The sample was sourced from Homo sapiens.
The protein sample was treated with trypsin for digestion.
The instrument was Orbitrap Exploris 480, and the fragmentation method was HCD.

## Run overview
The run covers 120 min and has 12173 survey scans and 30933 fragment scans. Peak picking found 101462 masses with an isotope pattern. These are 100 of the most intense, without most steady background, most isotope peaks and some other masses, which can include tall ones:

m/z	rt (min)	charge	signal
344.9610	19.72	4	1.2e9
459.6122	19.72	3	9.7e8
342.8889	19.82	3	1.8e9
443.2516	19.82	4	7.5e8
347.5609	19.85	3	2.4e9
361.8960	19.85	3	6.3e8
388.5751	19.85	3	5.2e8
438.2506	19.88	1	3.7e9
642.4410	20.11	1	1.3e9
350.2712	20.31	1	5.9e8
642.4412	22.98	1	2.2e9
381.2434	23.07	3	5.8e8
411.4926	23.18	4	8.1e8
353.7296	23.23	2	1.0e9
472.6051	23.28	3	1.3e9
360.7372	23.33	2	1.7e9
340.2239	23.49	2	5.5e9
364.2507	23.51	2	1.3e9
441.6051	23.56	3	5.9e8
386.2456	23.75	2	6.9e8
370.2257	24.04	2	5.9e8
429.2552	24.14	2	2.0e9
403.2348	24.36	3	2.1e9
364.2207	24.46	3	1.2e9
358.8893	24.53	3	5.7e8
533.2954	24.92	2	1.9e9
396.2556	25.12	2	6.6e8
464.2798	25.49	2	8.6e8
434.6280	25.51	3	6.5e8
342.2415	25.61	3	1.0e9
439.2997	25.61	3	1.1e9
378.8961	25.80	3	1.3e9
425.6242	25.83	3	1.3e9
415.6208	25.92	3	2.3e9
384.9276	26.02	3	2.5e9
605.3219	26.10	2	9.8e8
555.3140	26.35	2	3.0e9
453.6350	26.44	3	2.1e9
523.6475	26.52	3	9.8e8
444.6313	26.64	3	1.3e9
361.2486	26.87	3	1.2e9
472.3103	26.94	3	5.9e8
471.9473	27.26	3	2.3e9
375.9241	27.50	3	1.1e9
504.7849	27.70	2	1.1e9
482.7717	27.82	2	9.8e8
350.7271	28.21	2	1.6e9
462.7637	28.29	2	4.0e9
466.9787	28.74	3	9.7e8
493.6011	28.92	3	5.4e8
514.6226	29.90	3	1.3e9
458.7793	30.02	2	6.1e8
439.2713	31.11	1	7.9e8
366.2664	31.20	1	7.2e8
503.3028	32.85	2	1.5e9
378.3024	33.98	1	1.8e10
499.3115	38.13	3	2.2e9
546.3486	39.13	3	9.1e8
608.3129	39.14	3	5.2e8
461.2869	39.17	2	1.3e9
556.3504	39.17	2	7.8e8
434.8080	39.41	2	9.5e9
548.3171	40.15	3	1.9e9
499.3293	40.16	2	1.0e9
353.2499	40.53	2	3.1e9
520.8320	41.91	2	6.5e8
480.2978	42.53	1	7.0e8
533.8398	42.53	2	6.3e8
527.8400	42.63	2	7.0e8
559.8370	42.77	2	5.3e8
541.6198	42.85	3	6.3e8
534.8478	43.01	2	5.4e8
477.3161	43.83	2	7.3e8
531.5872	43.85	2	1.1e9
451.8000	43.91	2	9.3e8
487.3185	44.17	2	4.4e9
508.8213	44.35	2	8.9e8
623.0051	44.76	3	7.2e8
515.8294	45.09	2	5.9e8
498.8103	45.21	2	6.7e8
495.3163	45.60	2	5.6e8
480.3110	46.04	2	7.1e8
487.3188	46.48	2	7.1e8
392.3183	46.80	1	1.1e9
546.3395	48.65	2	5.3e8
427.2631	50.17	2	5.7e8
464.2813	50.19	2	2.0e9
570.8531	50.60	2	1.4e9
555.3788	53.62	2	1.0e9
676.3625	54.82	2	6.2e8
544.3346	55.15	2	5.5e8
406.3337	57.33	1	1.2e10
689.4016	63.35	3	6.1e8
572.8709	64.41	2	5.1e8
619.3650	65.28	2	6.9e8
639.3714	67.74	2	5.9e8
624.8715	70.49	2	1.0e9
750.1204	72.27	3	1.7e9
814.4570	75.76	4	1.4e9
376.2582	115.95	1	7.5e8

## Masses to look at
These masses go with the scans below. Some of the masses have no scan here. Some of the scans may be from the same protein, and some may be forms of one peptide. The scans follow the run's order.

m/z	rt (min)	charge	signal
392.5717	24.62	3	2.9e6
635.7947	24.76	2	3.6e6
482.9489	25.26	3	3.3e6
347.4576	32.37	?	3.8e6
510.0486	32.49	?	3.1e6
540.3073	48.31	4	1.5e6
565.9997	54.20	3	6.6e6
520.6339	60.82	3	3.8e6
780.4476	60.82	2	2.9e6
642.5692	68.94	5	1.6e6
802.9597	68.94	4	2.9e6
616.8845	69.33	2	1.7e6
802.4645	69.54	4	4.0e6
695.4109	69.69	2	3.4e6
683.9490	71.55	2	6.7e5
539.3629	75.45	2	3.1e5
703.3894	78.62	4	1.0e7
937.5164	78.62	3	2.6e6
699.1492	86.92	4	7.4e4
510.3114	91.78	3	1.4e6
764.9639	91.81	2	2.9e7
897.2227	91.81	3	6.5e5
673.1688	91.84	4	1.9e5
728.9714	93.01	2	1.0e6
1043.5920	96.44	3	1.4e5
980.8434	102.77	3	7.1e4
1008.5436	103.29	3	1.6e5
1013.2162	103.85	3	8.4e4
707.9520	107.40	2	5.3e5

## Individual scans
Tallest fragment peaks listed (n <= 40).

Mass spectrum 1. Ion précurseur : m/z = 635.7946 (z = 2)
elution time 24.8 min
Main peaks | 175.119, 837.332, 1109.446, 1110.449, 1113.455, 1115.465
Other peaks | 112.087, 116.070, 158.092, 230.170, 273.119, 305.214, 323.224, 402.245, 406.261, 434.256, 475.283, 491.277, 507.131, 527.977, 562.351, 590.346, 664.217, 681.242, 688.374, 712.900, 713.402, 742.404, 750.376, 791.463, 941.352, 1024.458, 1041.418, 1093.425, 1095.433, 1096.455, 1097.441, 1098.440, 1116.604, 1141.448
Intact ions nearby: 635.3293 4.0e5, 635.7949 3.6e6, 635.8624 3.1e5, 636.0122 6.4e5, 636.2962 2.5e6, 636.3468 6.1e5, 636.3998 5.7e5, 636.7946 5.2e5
Proposed peptide: [TMTpro]-Q[Deamidated]GVC[Carbamidomethyl]C[Carbamidomethyl]ADR
Confidence in the match: 0.99
From: Progranulin (GRN, P28799)
Ion assignments: 112.09 (immonium R-NH3), 158.09 (y1-NH3+), 175.12 (y1+), 273.12 (y2-NH3+), 305.21 (tag ion), 406.26 (a1+), 434.26 (b1+), 491.28 (b2+), 507.13 (int. C[Carbamidomethyl]C[Carbamidomethyl]AD), 562.35 (a3+), 590.35 (b3+), 664.22 (y5-NH3+), 681.24 (y5+), 750.38 (b4+), 837.33 (y7+)

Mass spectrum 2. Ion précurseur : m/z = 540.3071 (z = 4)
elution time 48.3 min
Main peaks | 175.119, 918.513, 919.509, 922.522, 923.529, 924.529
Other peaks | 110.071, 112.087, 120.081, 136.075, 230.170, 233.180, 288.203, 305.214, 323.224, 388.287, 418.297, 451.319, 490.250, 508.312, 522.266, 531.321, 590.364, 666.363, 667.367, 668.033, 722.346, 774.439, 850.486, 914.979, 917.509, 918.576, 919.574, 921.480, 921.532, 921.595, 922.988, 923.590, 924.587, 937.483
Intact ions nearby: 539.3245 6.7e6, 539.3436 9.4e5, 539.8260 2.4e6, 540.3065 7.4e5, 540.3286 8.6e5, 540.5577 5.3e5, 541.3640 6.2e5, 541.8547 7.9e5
Proposed peptide: [TMTpro]-LK[TMTpro]EAETRAEFAER
Confidence in the match: 0.90
From: Tropomyosin alpha-1 chain (TPM1, P09493) (or a close relative)
Ion assignments: 112.09 (immonium R-NH3), 120.08 (immonium F), 175.12 (y1+), 305.21 (tag ion), 418.30 (b1+), 490.25 (y8++), 522.27 (y4+), 590.36 (b5++), 722.35 (y6+), 919.51 (b11-NH3++)

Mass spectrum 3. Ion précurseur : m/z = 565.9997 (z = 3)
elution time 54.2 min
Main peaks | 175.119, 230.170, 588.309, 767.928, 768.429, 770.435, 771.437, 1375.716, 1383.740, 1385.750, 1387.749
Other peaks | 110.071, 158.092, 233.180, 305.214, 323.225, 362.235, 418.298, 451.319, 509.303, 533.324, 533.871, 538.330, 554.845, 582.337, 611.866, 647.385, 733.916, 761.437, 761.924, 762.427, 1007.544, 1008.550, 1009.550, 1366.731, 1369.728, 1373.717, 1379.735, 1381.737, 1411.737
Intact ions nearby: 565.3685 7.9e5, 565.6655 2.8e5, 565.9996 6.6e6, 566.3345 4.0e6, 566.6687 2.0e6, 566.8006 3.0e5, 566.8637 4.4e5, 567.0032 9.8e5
Proposed peptide: [TMTpro]-LDK[TMTpro]E[Methyl]NAIDR
Confidence in the match: 0.45
Other possibilities: [TMTpro]-LDK[TMTpro]E[Methyl]NALDR (prob. 0.45)
The I/L forms fit the peaks equally well.
From: Tropomyosin alpha-1 chain (TPM1, P09493) (or a close relative)
Ion assignments for the leading candidate: 158.09 (y1-NH3+), 175.12 (y1+), 305.21 (tag ion), 418.30 (b1+), 533.32 (b2+), 554.85 (b4++), 582.34 (y7++), 588.31 (y5+), 611.87 (b5++), 647.39 (b6++), 761.44 (b8++)

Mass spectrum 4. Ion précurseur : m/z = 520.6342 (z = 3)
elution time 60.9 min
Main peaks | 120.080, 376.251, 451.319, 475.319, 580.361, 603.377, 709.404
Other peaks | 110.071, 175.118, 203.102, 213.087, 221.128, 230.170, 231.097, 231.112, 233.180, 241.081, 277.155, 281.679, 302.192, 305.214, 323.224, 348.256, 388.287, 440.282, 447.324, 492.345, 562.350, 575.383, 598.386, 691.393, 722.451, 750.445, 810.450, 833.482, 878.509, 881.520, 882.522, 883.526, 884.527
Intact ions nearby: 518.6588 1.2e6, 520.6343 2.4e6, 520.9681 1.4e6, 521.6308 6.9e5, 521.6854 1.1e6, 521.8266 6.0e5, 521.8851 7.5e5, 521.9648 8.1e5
Proposed peptide: [TMTpro]-AVQFTEEK[TMTpro]
Confidence in the match: 0.99
From: Endophilin-B1 (SH3GLB1, Q9Y371) (or a close relative)
Ion assignments: 120.08 (immonium F), 203.10 (int. TE-CO), 213.09 (int. TE-H2O), 231.10 (int. TE), 281.68 (y2-H2O++), 305.21 (tag ion), 348.26 (a1+), 376.25 (b1+), 447.32 (a2+), 451.32 (y1+), 475.32 (b2+), 562.35 (y2-H2O+), 575.38 (a3+), 580.36 (y2+), 603.38 (b3+), 691.39 (y3-H2O+), 709.40 (y3+), 722.45 (a4+), 750.45 (b4+), 810.45 (y4+), 833.48 (b5-H2O+)

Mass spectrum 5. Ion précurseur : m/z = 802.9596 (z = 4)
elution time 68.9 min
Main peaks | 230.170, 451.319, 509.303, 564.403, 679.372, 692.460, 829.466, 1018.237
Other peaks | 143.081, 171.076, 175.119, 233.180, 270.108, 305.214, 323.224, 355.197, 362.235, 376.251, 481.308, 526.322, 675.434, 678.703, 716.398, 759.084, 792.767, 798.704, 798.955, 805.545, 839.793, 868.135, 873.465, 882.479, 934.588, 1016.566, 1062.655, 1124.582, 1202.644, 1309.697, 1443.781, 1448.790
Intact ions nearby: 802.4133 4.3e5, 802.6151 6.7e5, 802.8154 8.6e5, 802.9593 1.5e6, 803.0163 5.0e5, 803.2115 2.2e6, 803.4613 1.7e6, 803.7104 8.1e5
Proposed peptide: [TMTpro]-AQK[TMTpro]DEEK[TMTpro]M[Dioxidation]EIQEIQLK[TMTpro]
Confidence in the match: 0.85
From: Tropomyosin alpha-1 chain (TPM1, P09493)
Ion assignments: 305.21 (tag ion), 376.25 (b1+), 451.32 (y1+), 526.32 (b4++), 564.40 (y2+), 675.43 (y3-NH3+), 678.70 (b9+++), 692.46 (y3+), 716.40 (b10+++), 759.08 (b11+++), 798.70 (precursor-NH3++++), 798.96 (precursor-NH3++++ isotope), 805.55 (y4+), 839.79 (b13+++), 882.48 (b14+++), 934.59 (y5+), 1062.66 (y6+), 1202.64 (b12++)

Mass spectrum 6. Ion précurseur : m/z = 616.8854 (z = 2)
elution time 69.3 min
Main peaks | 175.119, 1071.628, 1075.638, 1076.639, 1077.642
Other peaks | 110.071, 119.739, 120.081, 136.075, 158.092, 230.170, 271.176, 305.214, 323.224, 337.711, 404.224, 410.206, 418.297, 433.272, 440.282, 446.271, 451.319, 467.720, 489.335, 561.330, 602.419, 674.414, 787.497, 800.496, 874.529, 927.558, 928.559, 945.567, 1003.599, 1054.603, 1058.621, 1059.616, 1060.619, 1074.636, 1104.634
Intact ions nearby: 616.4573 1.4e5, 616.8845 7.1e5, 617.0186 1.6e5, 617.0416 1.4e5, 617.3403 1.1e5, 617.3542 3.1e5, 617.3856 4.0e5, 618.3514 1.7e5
Proposed peptide: [TMTpro]-QQLLSAIR
Confidence in the match: 0.99
From: Fibulin-7 (FBLN7, Q53RD9)
Ion assignments: 158.09 (y1-NH3+), 175.12 (y1+), 271.18 (y2-NH3+), 305.21 (tag ion), 433.27 (b1+), 446.27 (y4+), 561.33 (b2+), 674.41 (b3+), 787.50 (b4+), 800.50 (y7+), 874.53 (b5+), 927.56 (b6-H2O+), 928.56 (b6-H2O+ isotope), 945.57 (b6+)

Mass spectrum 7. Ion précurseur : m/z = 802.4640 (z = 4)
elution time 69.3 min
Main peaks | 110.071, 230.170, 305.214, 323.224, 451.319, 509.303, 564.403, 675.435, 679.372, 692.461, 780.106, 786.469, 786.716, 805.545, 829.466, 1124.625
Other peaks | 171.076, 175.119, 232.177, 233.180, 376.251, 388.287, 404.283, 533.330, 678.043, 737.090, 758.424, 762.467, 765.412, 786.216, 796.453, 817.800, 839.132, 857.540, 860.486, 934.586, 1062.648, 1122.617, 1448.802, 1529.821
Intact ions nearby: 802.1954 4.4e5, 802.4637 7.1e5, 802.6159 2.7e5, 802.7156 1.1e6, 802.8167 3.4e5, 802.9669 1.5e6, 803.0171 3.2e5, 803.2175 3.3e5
Proposed peptide: unassigned

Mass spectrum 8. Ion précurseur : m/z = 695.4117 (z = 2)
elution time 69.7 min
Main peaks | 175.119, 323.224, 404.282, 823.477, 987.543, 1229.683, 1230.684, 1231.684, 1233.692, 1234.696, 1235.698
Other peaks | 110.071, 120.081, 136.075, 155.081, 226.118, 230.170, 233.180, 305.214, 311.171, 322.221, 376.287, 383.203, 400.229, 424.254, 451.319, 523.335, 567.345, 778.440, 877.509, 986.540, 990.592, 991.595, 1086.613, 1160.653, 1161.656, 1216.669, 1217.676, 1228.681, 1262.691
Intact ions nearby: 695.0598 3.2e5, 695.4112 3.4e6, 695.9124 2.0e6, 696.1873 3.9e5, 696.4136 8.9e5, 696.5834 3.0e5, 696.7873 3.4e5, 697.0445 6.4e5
Proposed peptide: [TMTpro]-VYPGGVLPGAR
Confidence in the match: 0.99
From: Elastin (ELN, P15502)
Ion assignments: 136.08 (immonium Y), 175.12 (y1+), 226.12 (int. PGA), 305.21 (tag ion), 311.17 (int. PGGV), 376.29 (a1+), 383.20 (y4-NH3+), 400.23 (y4+), 404.28 (b1+), 424.25 (int. PGGVL), 567.35 (b2+), 778.44 (b5+), 823.48 (y9+), 877.51 (b6+), 986.54 (y10+), 990.59 (b7+)

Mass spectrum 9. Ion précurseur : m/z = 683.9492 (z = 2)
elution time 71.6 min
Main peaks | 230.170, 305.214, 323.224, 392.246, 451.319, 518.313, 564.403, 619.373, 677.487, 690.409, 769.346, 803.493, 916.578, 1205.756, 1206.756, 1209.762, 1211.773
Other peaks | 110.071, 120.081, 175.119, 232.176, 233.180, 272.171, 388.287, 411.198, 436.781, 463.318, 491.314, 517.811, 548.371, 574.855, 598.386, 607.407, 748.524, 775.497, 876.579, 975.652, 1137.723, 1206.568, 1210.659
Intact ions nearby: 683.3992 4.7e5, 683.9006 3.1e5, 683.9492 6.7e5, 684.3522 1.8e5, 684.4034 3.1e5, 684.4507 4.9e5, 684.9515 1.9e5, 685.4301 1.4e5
Proposed peptide: [TMTpro]-SVQALIK[TMTpro]
Confidence in the match: 0.99
From: Syntaxin-binding protein 2 (STXBP2, Q15833)
Ion assignments: 305.21 (tag ion), 392.25 (b1+), 451.32 (y1+), 463.32 (a2+), 491.31 (b2+), 564.40 (y2+), 619.37 (b3+), 677.49 (y3+), 690.41 (b4+), 748.52 (y4+), 775.50 (a5+), 803.49 (b5+), 876.58 (y5+), 916.58 (b6+), 975.65 (y6+)

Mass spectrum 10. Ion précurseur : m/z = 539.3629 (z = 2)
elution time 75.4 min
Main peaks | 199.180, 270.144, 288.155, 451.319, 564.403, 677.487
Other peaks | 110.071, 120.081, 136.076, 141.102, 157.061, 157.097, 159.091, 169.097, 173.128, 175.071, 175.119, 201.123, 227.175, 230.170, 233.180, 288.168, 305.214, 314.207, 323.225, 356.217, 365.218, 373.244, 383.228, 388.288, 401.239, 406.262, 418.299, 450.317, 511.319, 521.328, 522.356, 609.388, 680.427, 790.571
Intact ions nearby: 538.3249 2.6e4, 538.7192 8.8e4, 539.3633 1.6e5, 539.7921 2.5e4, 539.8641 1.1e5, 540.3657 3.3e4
Proposed peptide: SSLIILK[TMTpro]
Confidence in the match: 0.30
Other possibilities: SSILIIK[TMTpro] (prob. 0.30); SSLIIIK[TMTpro] (prob. 0.30)
The I/L forms fit the peaks equally well.
From: Titin (TTN, Q8WZ42) (or a close relative)
Ion assignments for the leading candidate: 157.06 (b2-H2O+), 173.13 (int. SL-CO), 175.07 (b2+), 199.18 (int. LI-CO), 201.12 (int. SL), 227.18 (int. LI), 270.14 (b3-H2O+), 288.16 (b3+), 305.21 (tag ion), 314.21 (int. SLI), 373.24 (a4+), 383.23 (b4-H2O+), 401.24 (b4+), 451.32 (y1+), 564.40 (y2+), 677.49 (y3+), 790.57 (y4+)

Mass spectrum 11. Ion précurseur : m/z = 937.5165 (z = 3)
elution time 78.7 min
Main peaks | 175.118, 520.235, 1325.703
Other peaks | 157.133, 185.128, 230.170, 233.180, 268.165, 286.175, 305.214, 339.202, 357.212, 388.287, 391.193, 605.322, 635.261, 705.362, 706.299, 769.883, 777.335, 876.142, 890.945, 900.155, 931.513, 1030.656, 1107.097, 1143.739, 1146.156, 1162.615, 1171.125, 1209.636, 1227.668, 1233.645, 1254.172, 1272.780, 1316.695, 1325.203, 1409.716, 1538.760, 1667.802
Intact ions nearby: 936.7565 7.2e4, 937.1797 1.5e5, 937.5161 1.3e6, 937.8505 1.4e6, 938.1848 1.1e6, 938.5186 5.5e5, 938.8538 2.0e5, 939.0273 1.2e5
Proposed peptide: LATALQK[TMTpro]LEEAEK[TMTpro]AADESER
Confidence in the match: 0.99
From: Tropomyosin alpha-1 chain (TPM1, P09493) (or a close relative)
Ion assignments: 157.13 (a2+), 175.12 (y1+), 185.13 (b2+), 268.17 (b3-H2O+), 286.18 (b3+), 305.21 (tag ion), 339.20 (b4-H2O+), 357.21 (b4+), 391.19 (y3+), 520.24 (y4+), 605.32 (y8++), 635.26 (y5+), 705.36 (y10++), 706.30 (y6+), 769.88 (y11++), 777.34 (y7+), 876.14 (y18+++), 890.95 (y13++), 931.51 (precursor-H2O+++), 1030.66 (b7+), 1107.10 (y14++), 1143.74 (b8+), 1146.16 (b16++), 1162.62 (y15-NH3++), 1171.13 (y15++), 1209.64 (y8+), 1227.67 (y16++), 1272.78 (b9+), 1409.72 (y10+), 1538.76 (y11+), 1667.80 (y12+)

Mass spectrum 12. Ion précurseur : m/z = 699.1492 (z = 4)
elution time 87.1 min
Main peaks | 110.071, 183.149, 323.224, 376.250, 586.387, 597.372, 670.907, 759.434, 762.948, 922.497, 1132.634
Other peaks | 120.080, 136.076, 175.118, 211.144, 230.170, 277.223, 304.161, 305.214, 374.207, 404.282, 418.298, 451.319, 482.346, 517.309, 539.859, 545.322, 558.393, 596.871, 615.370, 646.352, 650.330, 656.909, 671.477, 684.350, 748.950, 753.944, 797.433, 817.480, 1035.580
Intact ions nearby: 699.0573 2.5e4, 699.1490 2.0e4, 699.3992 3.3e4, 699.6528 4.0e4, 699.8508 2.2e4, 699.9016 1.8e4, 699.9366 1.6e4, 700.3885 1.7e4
Proposed peptide: [TMTpro]-IIK[TMTpro]N[Deamidated]DFPSHPLYLEGALTR
Confidence in the match: 0.98
From: Cell migration-inducing and hyaluronan-binding protein (CEMIP, Q8WUJ3)
Ion assignments: 110.07 (immonium H), 120.08 (immonium F), 136.08 (immonium Y), 175.12 (y1+), 183.15 (int. PL-CO), 211.14 (int. PL), 305.21 (tag ion), 374.21 (int. PLY), 418.30 (b1+), 482.35 (b3++), 517.31 (y5+), 539.86 (b4++), 597.37 (b5++), 646.35 (y6+), 670.91 (b6++), 753.94 (b8-H2O++), 759.43 (y7+), 762.95 (b8++), 922.50 (y8+), 1035.58 (y9+), 1132.63 (y10+)

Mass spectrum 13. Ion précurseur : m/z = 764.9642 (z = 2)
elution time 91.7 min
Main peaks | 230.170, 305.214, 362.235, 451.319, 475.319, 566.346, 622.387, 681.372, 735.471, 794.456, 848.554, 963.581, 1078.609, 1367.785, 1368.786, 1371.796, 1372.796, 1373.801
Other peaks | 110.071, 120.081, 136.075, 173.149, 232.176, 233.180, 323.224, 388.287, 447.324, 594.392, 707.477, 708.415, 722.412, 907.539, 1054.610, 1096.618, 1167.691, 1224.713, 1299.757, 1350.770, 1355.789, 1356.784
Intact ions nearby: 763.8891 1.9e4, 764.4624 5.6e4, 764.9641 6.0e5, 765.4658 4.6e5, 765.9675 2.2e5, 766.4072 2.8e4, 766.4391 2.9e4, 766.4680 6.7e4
Proposed peptide: [TMTpro]-GLFIIDDK[TMTpro]
Confidence in the match: 0.99
From: Peroxiredoxin-1 (PRDX1, Q06830) (or a close relative)
Ion assignments: 120.08 (immonium F), 305.21 (tag ion), 362.24 (b1+), 447.32 (a2+), 451.32 (y1+), 475.32 (b2+), 566.35 (y2+), 594.39 (a3+), 622.39 (b3+), 681.37 (y3+), 707.48 (a4+), 735.47 (b4+), 794.46 (y4+), 848.55 (b5+), 907.54 (y5+), 963.58 (b6+), 1054.61 (y6+), 1078.61 (b7+), 1167.69 (y7+)

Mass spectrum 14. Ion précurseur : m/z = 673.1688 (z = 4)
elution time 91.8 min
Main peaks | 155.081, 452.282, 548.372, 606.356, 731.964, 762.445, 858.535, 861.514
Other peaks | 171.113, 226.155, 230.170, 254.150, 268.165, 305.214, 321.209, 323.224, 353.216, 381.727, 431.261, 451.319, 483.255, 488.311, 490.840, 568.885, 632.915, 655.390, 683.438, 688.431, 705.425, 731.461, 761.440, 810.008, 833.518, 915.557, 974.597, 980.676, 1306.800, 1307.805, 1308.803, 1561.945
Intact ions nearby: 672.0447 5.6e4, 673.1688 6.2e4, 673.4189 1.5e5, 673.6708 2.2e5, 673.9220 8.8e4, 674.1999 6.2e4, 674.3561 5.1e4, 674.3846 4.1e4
Proposed peptide: [TMTpro]-FPGVGVLPGVPTGAGVK[TMTpro]PK[TMTpro]
Confidence in the match: 0.99
From: Elastin (ELN, P15502)
Ion assignments: 155.08 (int. PG), 254.15 (int. PGV), 268.17 (int. LPG), 305.21 (tag ion), 451.32 (y1+), 452.28 (b1+), 483.26 (int. PTGAGV), 488.31 (y9+++), 490.84 (y3++), 548.37 (y2+), 568.89 (y5++), 606.36 (b3+), 632.92 (y7++), 683.44 (y8++), 705.43 (b4+), 731.96 (y9++), 762.45 (b5+), 810.01 (y11++), 833.52 (a6+), 858.54 (y12++), 861.51 (b6+), 974.60 (b7+), 980.68 (y3+)

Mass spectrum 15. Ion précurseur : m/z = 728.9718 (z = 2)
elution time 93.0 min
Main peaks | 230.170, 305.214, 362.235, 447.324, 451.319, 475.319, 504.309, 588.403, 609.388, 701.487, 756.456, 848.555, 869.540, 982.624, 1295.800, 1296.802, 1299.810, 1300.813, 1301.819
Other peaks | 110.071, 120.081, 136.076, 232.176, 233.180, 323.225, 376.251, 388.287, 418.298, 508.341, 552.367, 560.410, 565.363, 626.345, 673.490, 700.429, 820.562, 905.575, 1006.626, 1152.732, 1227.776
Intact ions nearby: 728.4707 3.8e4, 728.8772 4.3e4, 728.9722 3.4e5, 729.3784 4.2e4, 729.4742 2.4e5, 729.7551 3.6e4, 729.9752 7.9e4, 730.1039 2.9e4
Proposed peptide: [TMTpro]-GILLFGTK[TMTpro]
Confidence in the match: 0.99
From: Very long-chain specific acyl-CoA dehydrogenase, mitochondrial (ACADVL, P49748)
Ion assignments: 120.08 (immonium F), 305.21 (tag ion), 362.24 (b1+), 447.32 (a2+), 451.32 (y1+), 475.32 (b2+), 552.37 (y2+), 560.41 (a3+), 588.40 (b3+), 609.39 (y3+), 673.49 (a4+), 701.49 (b4+), 756.46 (y4+), 820.56 (a5+), 848.56 (b5+), 869.54 (y5+), 905.58 (b6+), 982.62 (y6+), 1006.63 (b7+)

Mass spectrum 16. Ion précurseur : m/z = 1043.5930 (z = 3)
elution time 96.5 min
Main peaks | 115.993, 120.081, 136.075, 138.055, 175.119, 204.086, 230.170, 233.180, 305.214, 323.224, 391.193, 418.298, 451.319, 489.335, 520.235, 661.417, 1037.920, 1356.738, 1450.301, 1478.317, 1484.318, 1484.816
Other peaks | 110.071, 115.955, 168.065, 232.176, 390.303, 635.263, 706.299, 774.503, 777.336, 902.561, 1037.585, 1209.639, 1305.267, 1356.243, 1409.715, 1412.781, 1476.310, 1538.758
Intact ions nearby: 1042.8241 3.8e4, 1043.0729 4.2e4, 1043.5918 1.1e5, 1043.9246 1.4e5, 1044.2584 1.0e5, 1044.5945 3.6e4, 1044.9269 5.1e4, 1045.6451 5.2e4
Relative to scan 11, this peptide measures about 318.23 Da heavier. Shared peaks include that scan's y3+, y4+, y5+, y6+, y7+, y8+, y10+ and y11+. Shifted by that mass, divided by the ion's charge: scan 11's b16++ to 1305.27.
Proposed peptide: [TMTpro]-LATALQK[TMTpro]LE[Methyl]EAEK[TMTpro]AADESER
Confidence in the match: 0.80
Other possibilities: [TMTpro]-LATALQK[TMTpro]LEE[Methyl]AEK[TMTpro]AADESER (prob. 0.05)
Same sequence; the site is what is uncertain.
From: Tropomyosin alpha-1 chain (TPM1, P09493) (or a close relative)
Ion assignments for the leading candidate: 175.12 (y1+), 305.21 (tag ion), 390.30 (a1+), 391.19 (y3+), 418.30 (b1+), 489.34 (b2+), 520.24 (y4+), 635.26 (y5+), 661.42 (b4+), 706.30 (y6+), 774.50 (b5+), 777.34 (y7+), 902.56 (b6+), 1037.59 (precursor-H2O+++), 1037.92 (precursor-NH3+++), 1209.64 (y8+), 1305.27 (b16++), 1356.24 (y19++), 1356.74 (y19++ isotope), 1409.72 (y10+), 1538.76 (y11+)

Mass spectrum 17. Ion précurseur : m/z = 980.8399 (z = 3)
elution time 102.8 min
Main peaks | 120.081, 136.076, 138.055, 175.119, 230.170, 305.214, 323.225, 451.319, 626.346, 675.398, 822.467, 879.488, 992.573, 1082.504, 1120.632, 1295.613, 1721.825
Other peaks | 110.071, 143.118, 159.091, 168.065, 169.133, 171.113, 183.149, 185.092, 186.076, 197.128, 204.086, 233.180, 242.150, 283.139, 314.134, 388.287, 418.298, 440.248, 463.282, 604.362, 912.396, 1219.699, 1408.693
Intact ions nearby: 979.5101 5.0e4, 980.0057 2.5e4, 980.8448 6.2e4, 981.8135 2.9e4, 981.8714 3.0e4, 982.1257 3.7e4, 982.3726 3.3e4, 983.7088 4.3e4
Proposed peptide: [TMTpro]-ELGAFGLQVPSELGGVGLC[Carbamidomethyl]NTQYAR
Confidence in the match: 0.98
From: Very long-chain specific acyl-CoA dehydrogenase, mitochondrial (ACADVL, P49748)
Ion assignments: 120.08 (immonium F), 136.08 (immonium Y), 143.12 (int. LG-CO), 169.13 (int. VP-CO), 171.11 (int. LG), 175.12 (y1+), 185.09 (int. PS), 197.13 (int. VP), 242.15 (int. LQ), 305.21 (tag ion), 314.13 (int. PSE), 604.36 (b3+), 675.40 (b4+), 822.47 (b5+), 879.49 (b6+), 912.40 (y7+), 992.57 (b7+), 1082.50 (y9+), 1120.63 (b8+), 1219.70 (b9+), 1295.61 (y12+), 1408.69 (y13+), 1721.83 (y16+)

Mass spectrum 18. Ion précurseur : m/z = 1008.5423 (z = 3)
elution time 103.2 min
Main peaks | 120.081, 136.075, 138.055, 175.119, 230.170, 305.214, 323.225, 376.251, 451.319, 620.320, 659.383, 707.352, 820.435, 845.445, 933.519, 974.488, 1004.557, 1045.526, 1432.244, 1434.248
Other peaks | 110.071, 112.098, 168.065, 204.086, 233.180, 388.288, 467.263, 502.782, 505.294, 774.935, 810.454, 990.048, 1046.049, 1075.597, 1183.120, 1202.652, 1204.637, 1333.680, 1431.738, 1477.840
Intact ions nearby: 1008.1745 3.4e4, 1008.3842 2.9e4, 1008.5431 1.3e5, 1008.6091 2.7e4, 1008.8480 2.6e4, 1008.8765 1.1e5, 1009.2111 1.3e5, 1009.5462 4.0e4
Proposed peptide: [TMTpro]-AEDSLLAAEEAAAK[TMTpro]AEADVASLNR
Confidence in the match: 0.99
From: a variant or close relative of Tropomyosin alpha-1 chain (TPM1, P09493)
Ion assignments: 175.12 (y1+), 305.21 (tag ion), 376.25 (b1+), 505.29 (b2+), 620.32 (b3+), 659.38 (y6+), 707.35 (b4+), 774.94 (y12++), 810.45 (y13++), 820.44 (b5+), 845.45 (y8+), 933.52 (b6+), 974.49 (y9+), 990.05 (b14++), 1004.56 (b7+), 1045.53 (y10+), 1046.05 (y18++), 1075.60 (b8+), 1183.12 (b18++), 1202.65 (y21++), 1204.64 (b9+), 1333.68 (b10+), 1477.84 (y11+)

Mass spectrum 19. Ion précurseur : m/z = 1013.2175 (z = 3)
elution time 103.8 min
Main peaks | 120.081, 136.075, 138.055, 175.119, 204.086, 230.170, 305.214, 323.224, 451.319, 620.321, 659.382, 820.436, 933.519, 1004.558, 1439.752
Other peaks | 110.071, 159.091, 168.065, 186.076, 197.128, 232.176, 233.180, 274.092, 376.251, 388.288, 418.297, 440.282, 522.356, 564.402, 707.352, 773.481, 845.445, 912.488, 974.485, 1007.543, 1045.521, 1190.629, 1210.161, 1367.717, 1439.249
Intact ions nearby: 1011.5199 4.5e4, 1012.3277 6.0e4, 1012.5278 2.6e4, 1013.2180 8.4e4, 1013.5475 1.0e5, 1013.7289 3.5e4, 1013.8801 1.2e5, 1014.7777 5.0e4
Proposed peptide: unknown

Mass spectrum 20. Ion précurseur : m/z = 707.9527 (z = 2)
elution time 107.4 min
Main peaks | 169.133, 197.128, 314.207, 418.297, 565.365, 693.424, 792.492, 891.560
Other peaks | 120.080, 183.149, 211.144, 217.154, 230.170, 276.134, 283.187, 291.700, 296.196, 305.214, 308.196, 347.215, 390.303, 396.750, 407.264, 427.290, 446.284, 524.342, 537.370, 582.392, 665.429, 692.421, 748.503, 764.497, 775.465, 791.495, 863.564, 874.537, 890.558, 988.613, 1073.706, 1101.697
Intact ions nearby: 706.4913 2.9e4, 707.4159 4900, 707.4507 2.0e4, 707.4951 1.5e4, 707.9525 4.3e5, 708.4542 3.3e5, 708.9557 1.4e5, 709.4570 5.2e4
Proposed peptide: [TMTpro]-IFQVVPIPVV
Confidence in the match: 0.99
From: Cell migration-inducing and hyaluronan-binding protein (CEMIP, Q8WUJ3)
Ion assignments: 120.08 (immonium F), 169.13 (int. VP-CO), 183.15 (int. PI-CO), 197.13 (int. VP), 211.14 (int. PI), 217.15 (y2+), 276.13 (int. FQ), 296.20 (y3-H2O+), 305.21 (tag ion), 308.20 (int. PIP), 314.21 (y3+), 390.30 (a1+), 407.26 (int. VPIP), 418.30 (b1+), 427.29 (y4+), 524.34 (y5+), 537.37 (a2+), 565.37 (b2+), 665.43 (a3+), 693.42 (b3+), 764.50 (a4+), 775.47 (b4-NH3+), 792.49 (b4+), 863.56 (a5+), 874.54 (b5-NH3+), 891.56 (b5+), 988.61 (b6+), 1073.71 (a7+), 1101.70 (b7+)

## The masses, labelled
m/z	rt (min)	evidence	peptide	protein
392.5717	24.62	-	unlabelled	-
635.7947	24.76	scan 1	[TMTpro]-Q[Deamidated]GVC[Carbamidomethyl]C[Carbamidomethyl]ADR	GRN
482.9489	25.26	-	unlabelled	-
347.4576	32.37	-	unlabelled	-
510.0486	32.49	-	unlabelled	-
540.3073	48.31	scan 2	[TMTpro]-LK[TMTpro]EAETRAEFAER	TPM1 (or a close relative)
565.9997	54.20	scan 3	[TMTpro]-LDK[TMTpro]E[Methyl]NAIDR (I or L uncertain)	TPM1 (or a close relative)
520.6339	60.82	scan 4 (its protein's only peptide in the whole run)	[TMTpro]-AVQFTEEK[TMTpro]	SH3GLB1 (or a close relative) (rests on one peptide)
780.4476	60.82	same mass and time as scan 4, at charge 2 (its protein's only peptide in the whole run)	[TMTpro]-AVQFTEEK[TMTpro]	SH3GLB1 (or a close relative) (rests on one peptide)
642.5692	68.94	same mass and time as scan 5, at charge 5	[TMTpro]-AQK[TMTpro]DEEK[TMTpro]M[Dioxidation]EIQEIQLK[TMTpro]	TPM1
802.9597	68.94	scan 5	[TMTpro]-AQK[TMTpro]DEEK[TMTpro]M[Dioxidation]EIQEIQLK[TMTpro]	TPM1
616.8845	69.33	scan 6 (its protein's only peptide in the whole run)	[TMTpro]-QQLLSAIR	FBLN7 (rests on one peptide)
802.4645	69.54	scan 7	unlabelled	-
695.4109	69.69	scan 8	[TMTpro]-VYPGGVLPGAR	ELN
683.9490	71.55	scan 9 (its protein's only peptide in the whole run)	[TMTpro]-SVQALIK[TMTpro]	STXBP2 (rests on one peptide)
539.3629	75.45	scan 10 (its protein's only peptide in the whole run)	SSLIILK[TMTpro] (I or L uncertain)	TTN (or a close relative) (rests on one peptide)
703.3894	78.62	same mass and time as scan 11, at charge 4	LATALQK[TMTpro]LEEAEK[TMTpro]AADESER	TPM1 (or a close relative)
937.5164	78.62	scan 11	LATALQK[TMTpro]LEEAEK[TMTpro]AADESER	TPM1 (or a close relative)
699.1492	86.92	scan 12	[TMTpro]-IIK[TMTpro]N[Deamidated]DFPSHPLYLEGALTR	CEMIP
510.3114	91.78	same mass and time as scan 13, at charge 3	[TMTpro]-GLFIIDDK[TMTpro]	PRDX1 (or a close relative)
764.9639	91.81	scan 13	[TMTpro]-GLFIIDDK[TMTpro]	PRDX1 (or a close relative)
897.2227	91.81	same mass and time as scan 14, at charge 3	[TMTpro]-FPGVGVLPGVPTGAGVK[TMTpro]PK[TMTpro]	ELN
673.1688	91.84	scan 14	[TMTpro]-FPGVGVLPGVPTGAGVK[TMTpro]PK[TMTpro]	ELN
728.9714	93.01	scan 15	[TMTpro]-GILLFGTK[TMTpro]	ACADVL
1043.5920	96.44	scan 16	[TMTpro]-LATALQK[TMTpro]LE[Methyl]EAEK[TMTpro]AADESER (site uncertain)	TPM1 (or a close relative)
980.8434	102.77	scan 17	[TMTpro]-ELGAFGLQVPSELGGVGLC[Carbamidomethyl]NTQYAR	ACADVL
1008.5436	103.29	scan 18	[TMTpro]-AEDSLLAAEEAAAK[TMTpro]AEADVASLNR	a variant or close relative of TPM1
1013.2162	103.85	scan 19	unlabelled	-
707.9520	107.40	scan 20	[TMTpro]-IFQVVPIPVV	CEMIP

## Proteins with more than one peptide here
- Scans 2, 3, 5, 11, 16 and 18: 5 peptides of Tropomyosin alpha-1 chain (TPM1, P09493) or of its close relatives.
- Scans 8 and 14: 2 peptides of Elastin (ELN, P15502). These scans cover residues 149-178 of its 786 residues.
- Scans 12 and 20: 2 peptides of Cell migration-inducing and hyaluronan-binding protein (CEMIP, Q8WUJ3). These scans cover residues 1018-1036 and 1347-1356 of its 1361 residues.
- Scans 15 and 17: 2 peptides of Very long-chain specific acyl-CoA dehydrogenase, mitochondrial (ACADVL, P49748). These scans cover residues 138-162 and 188-195 of its 655 residues.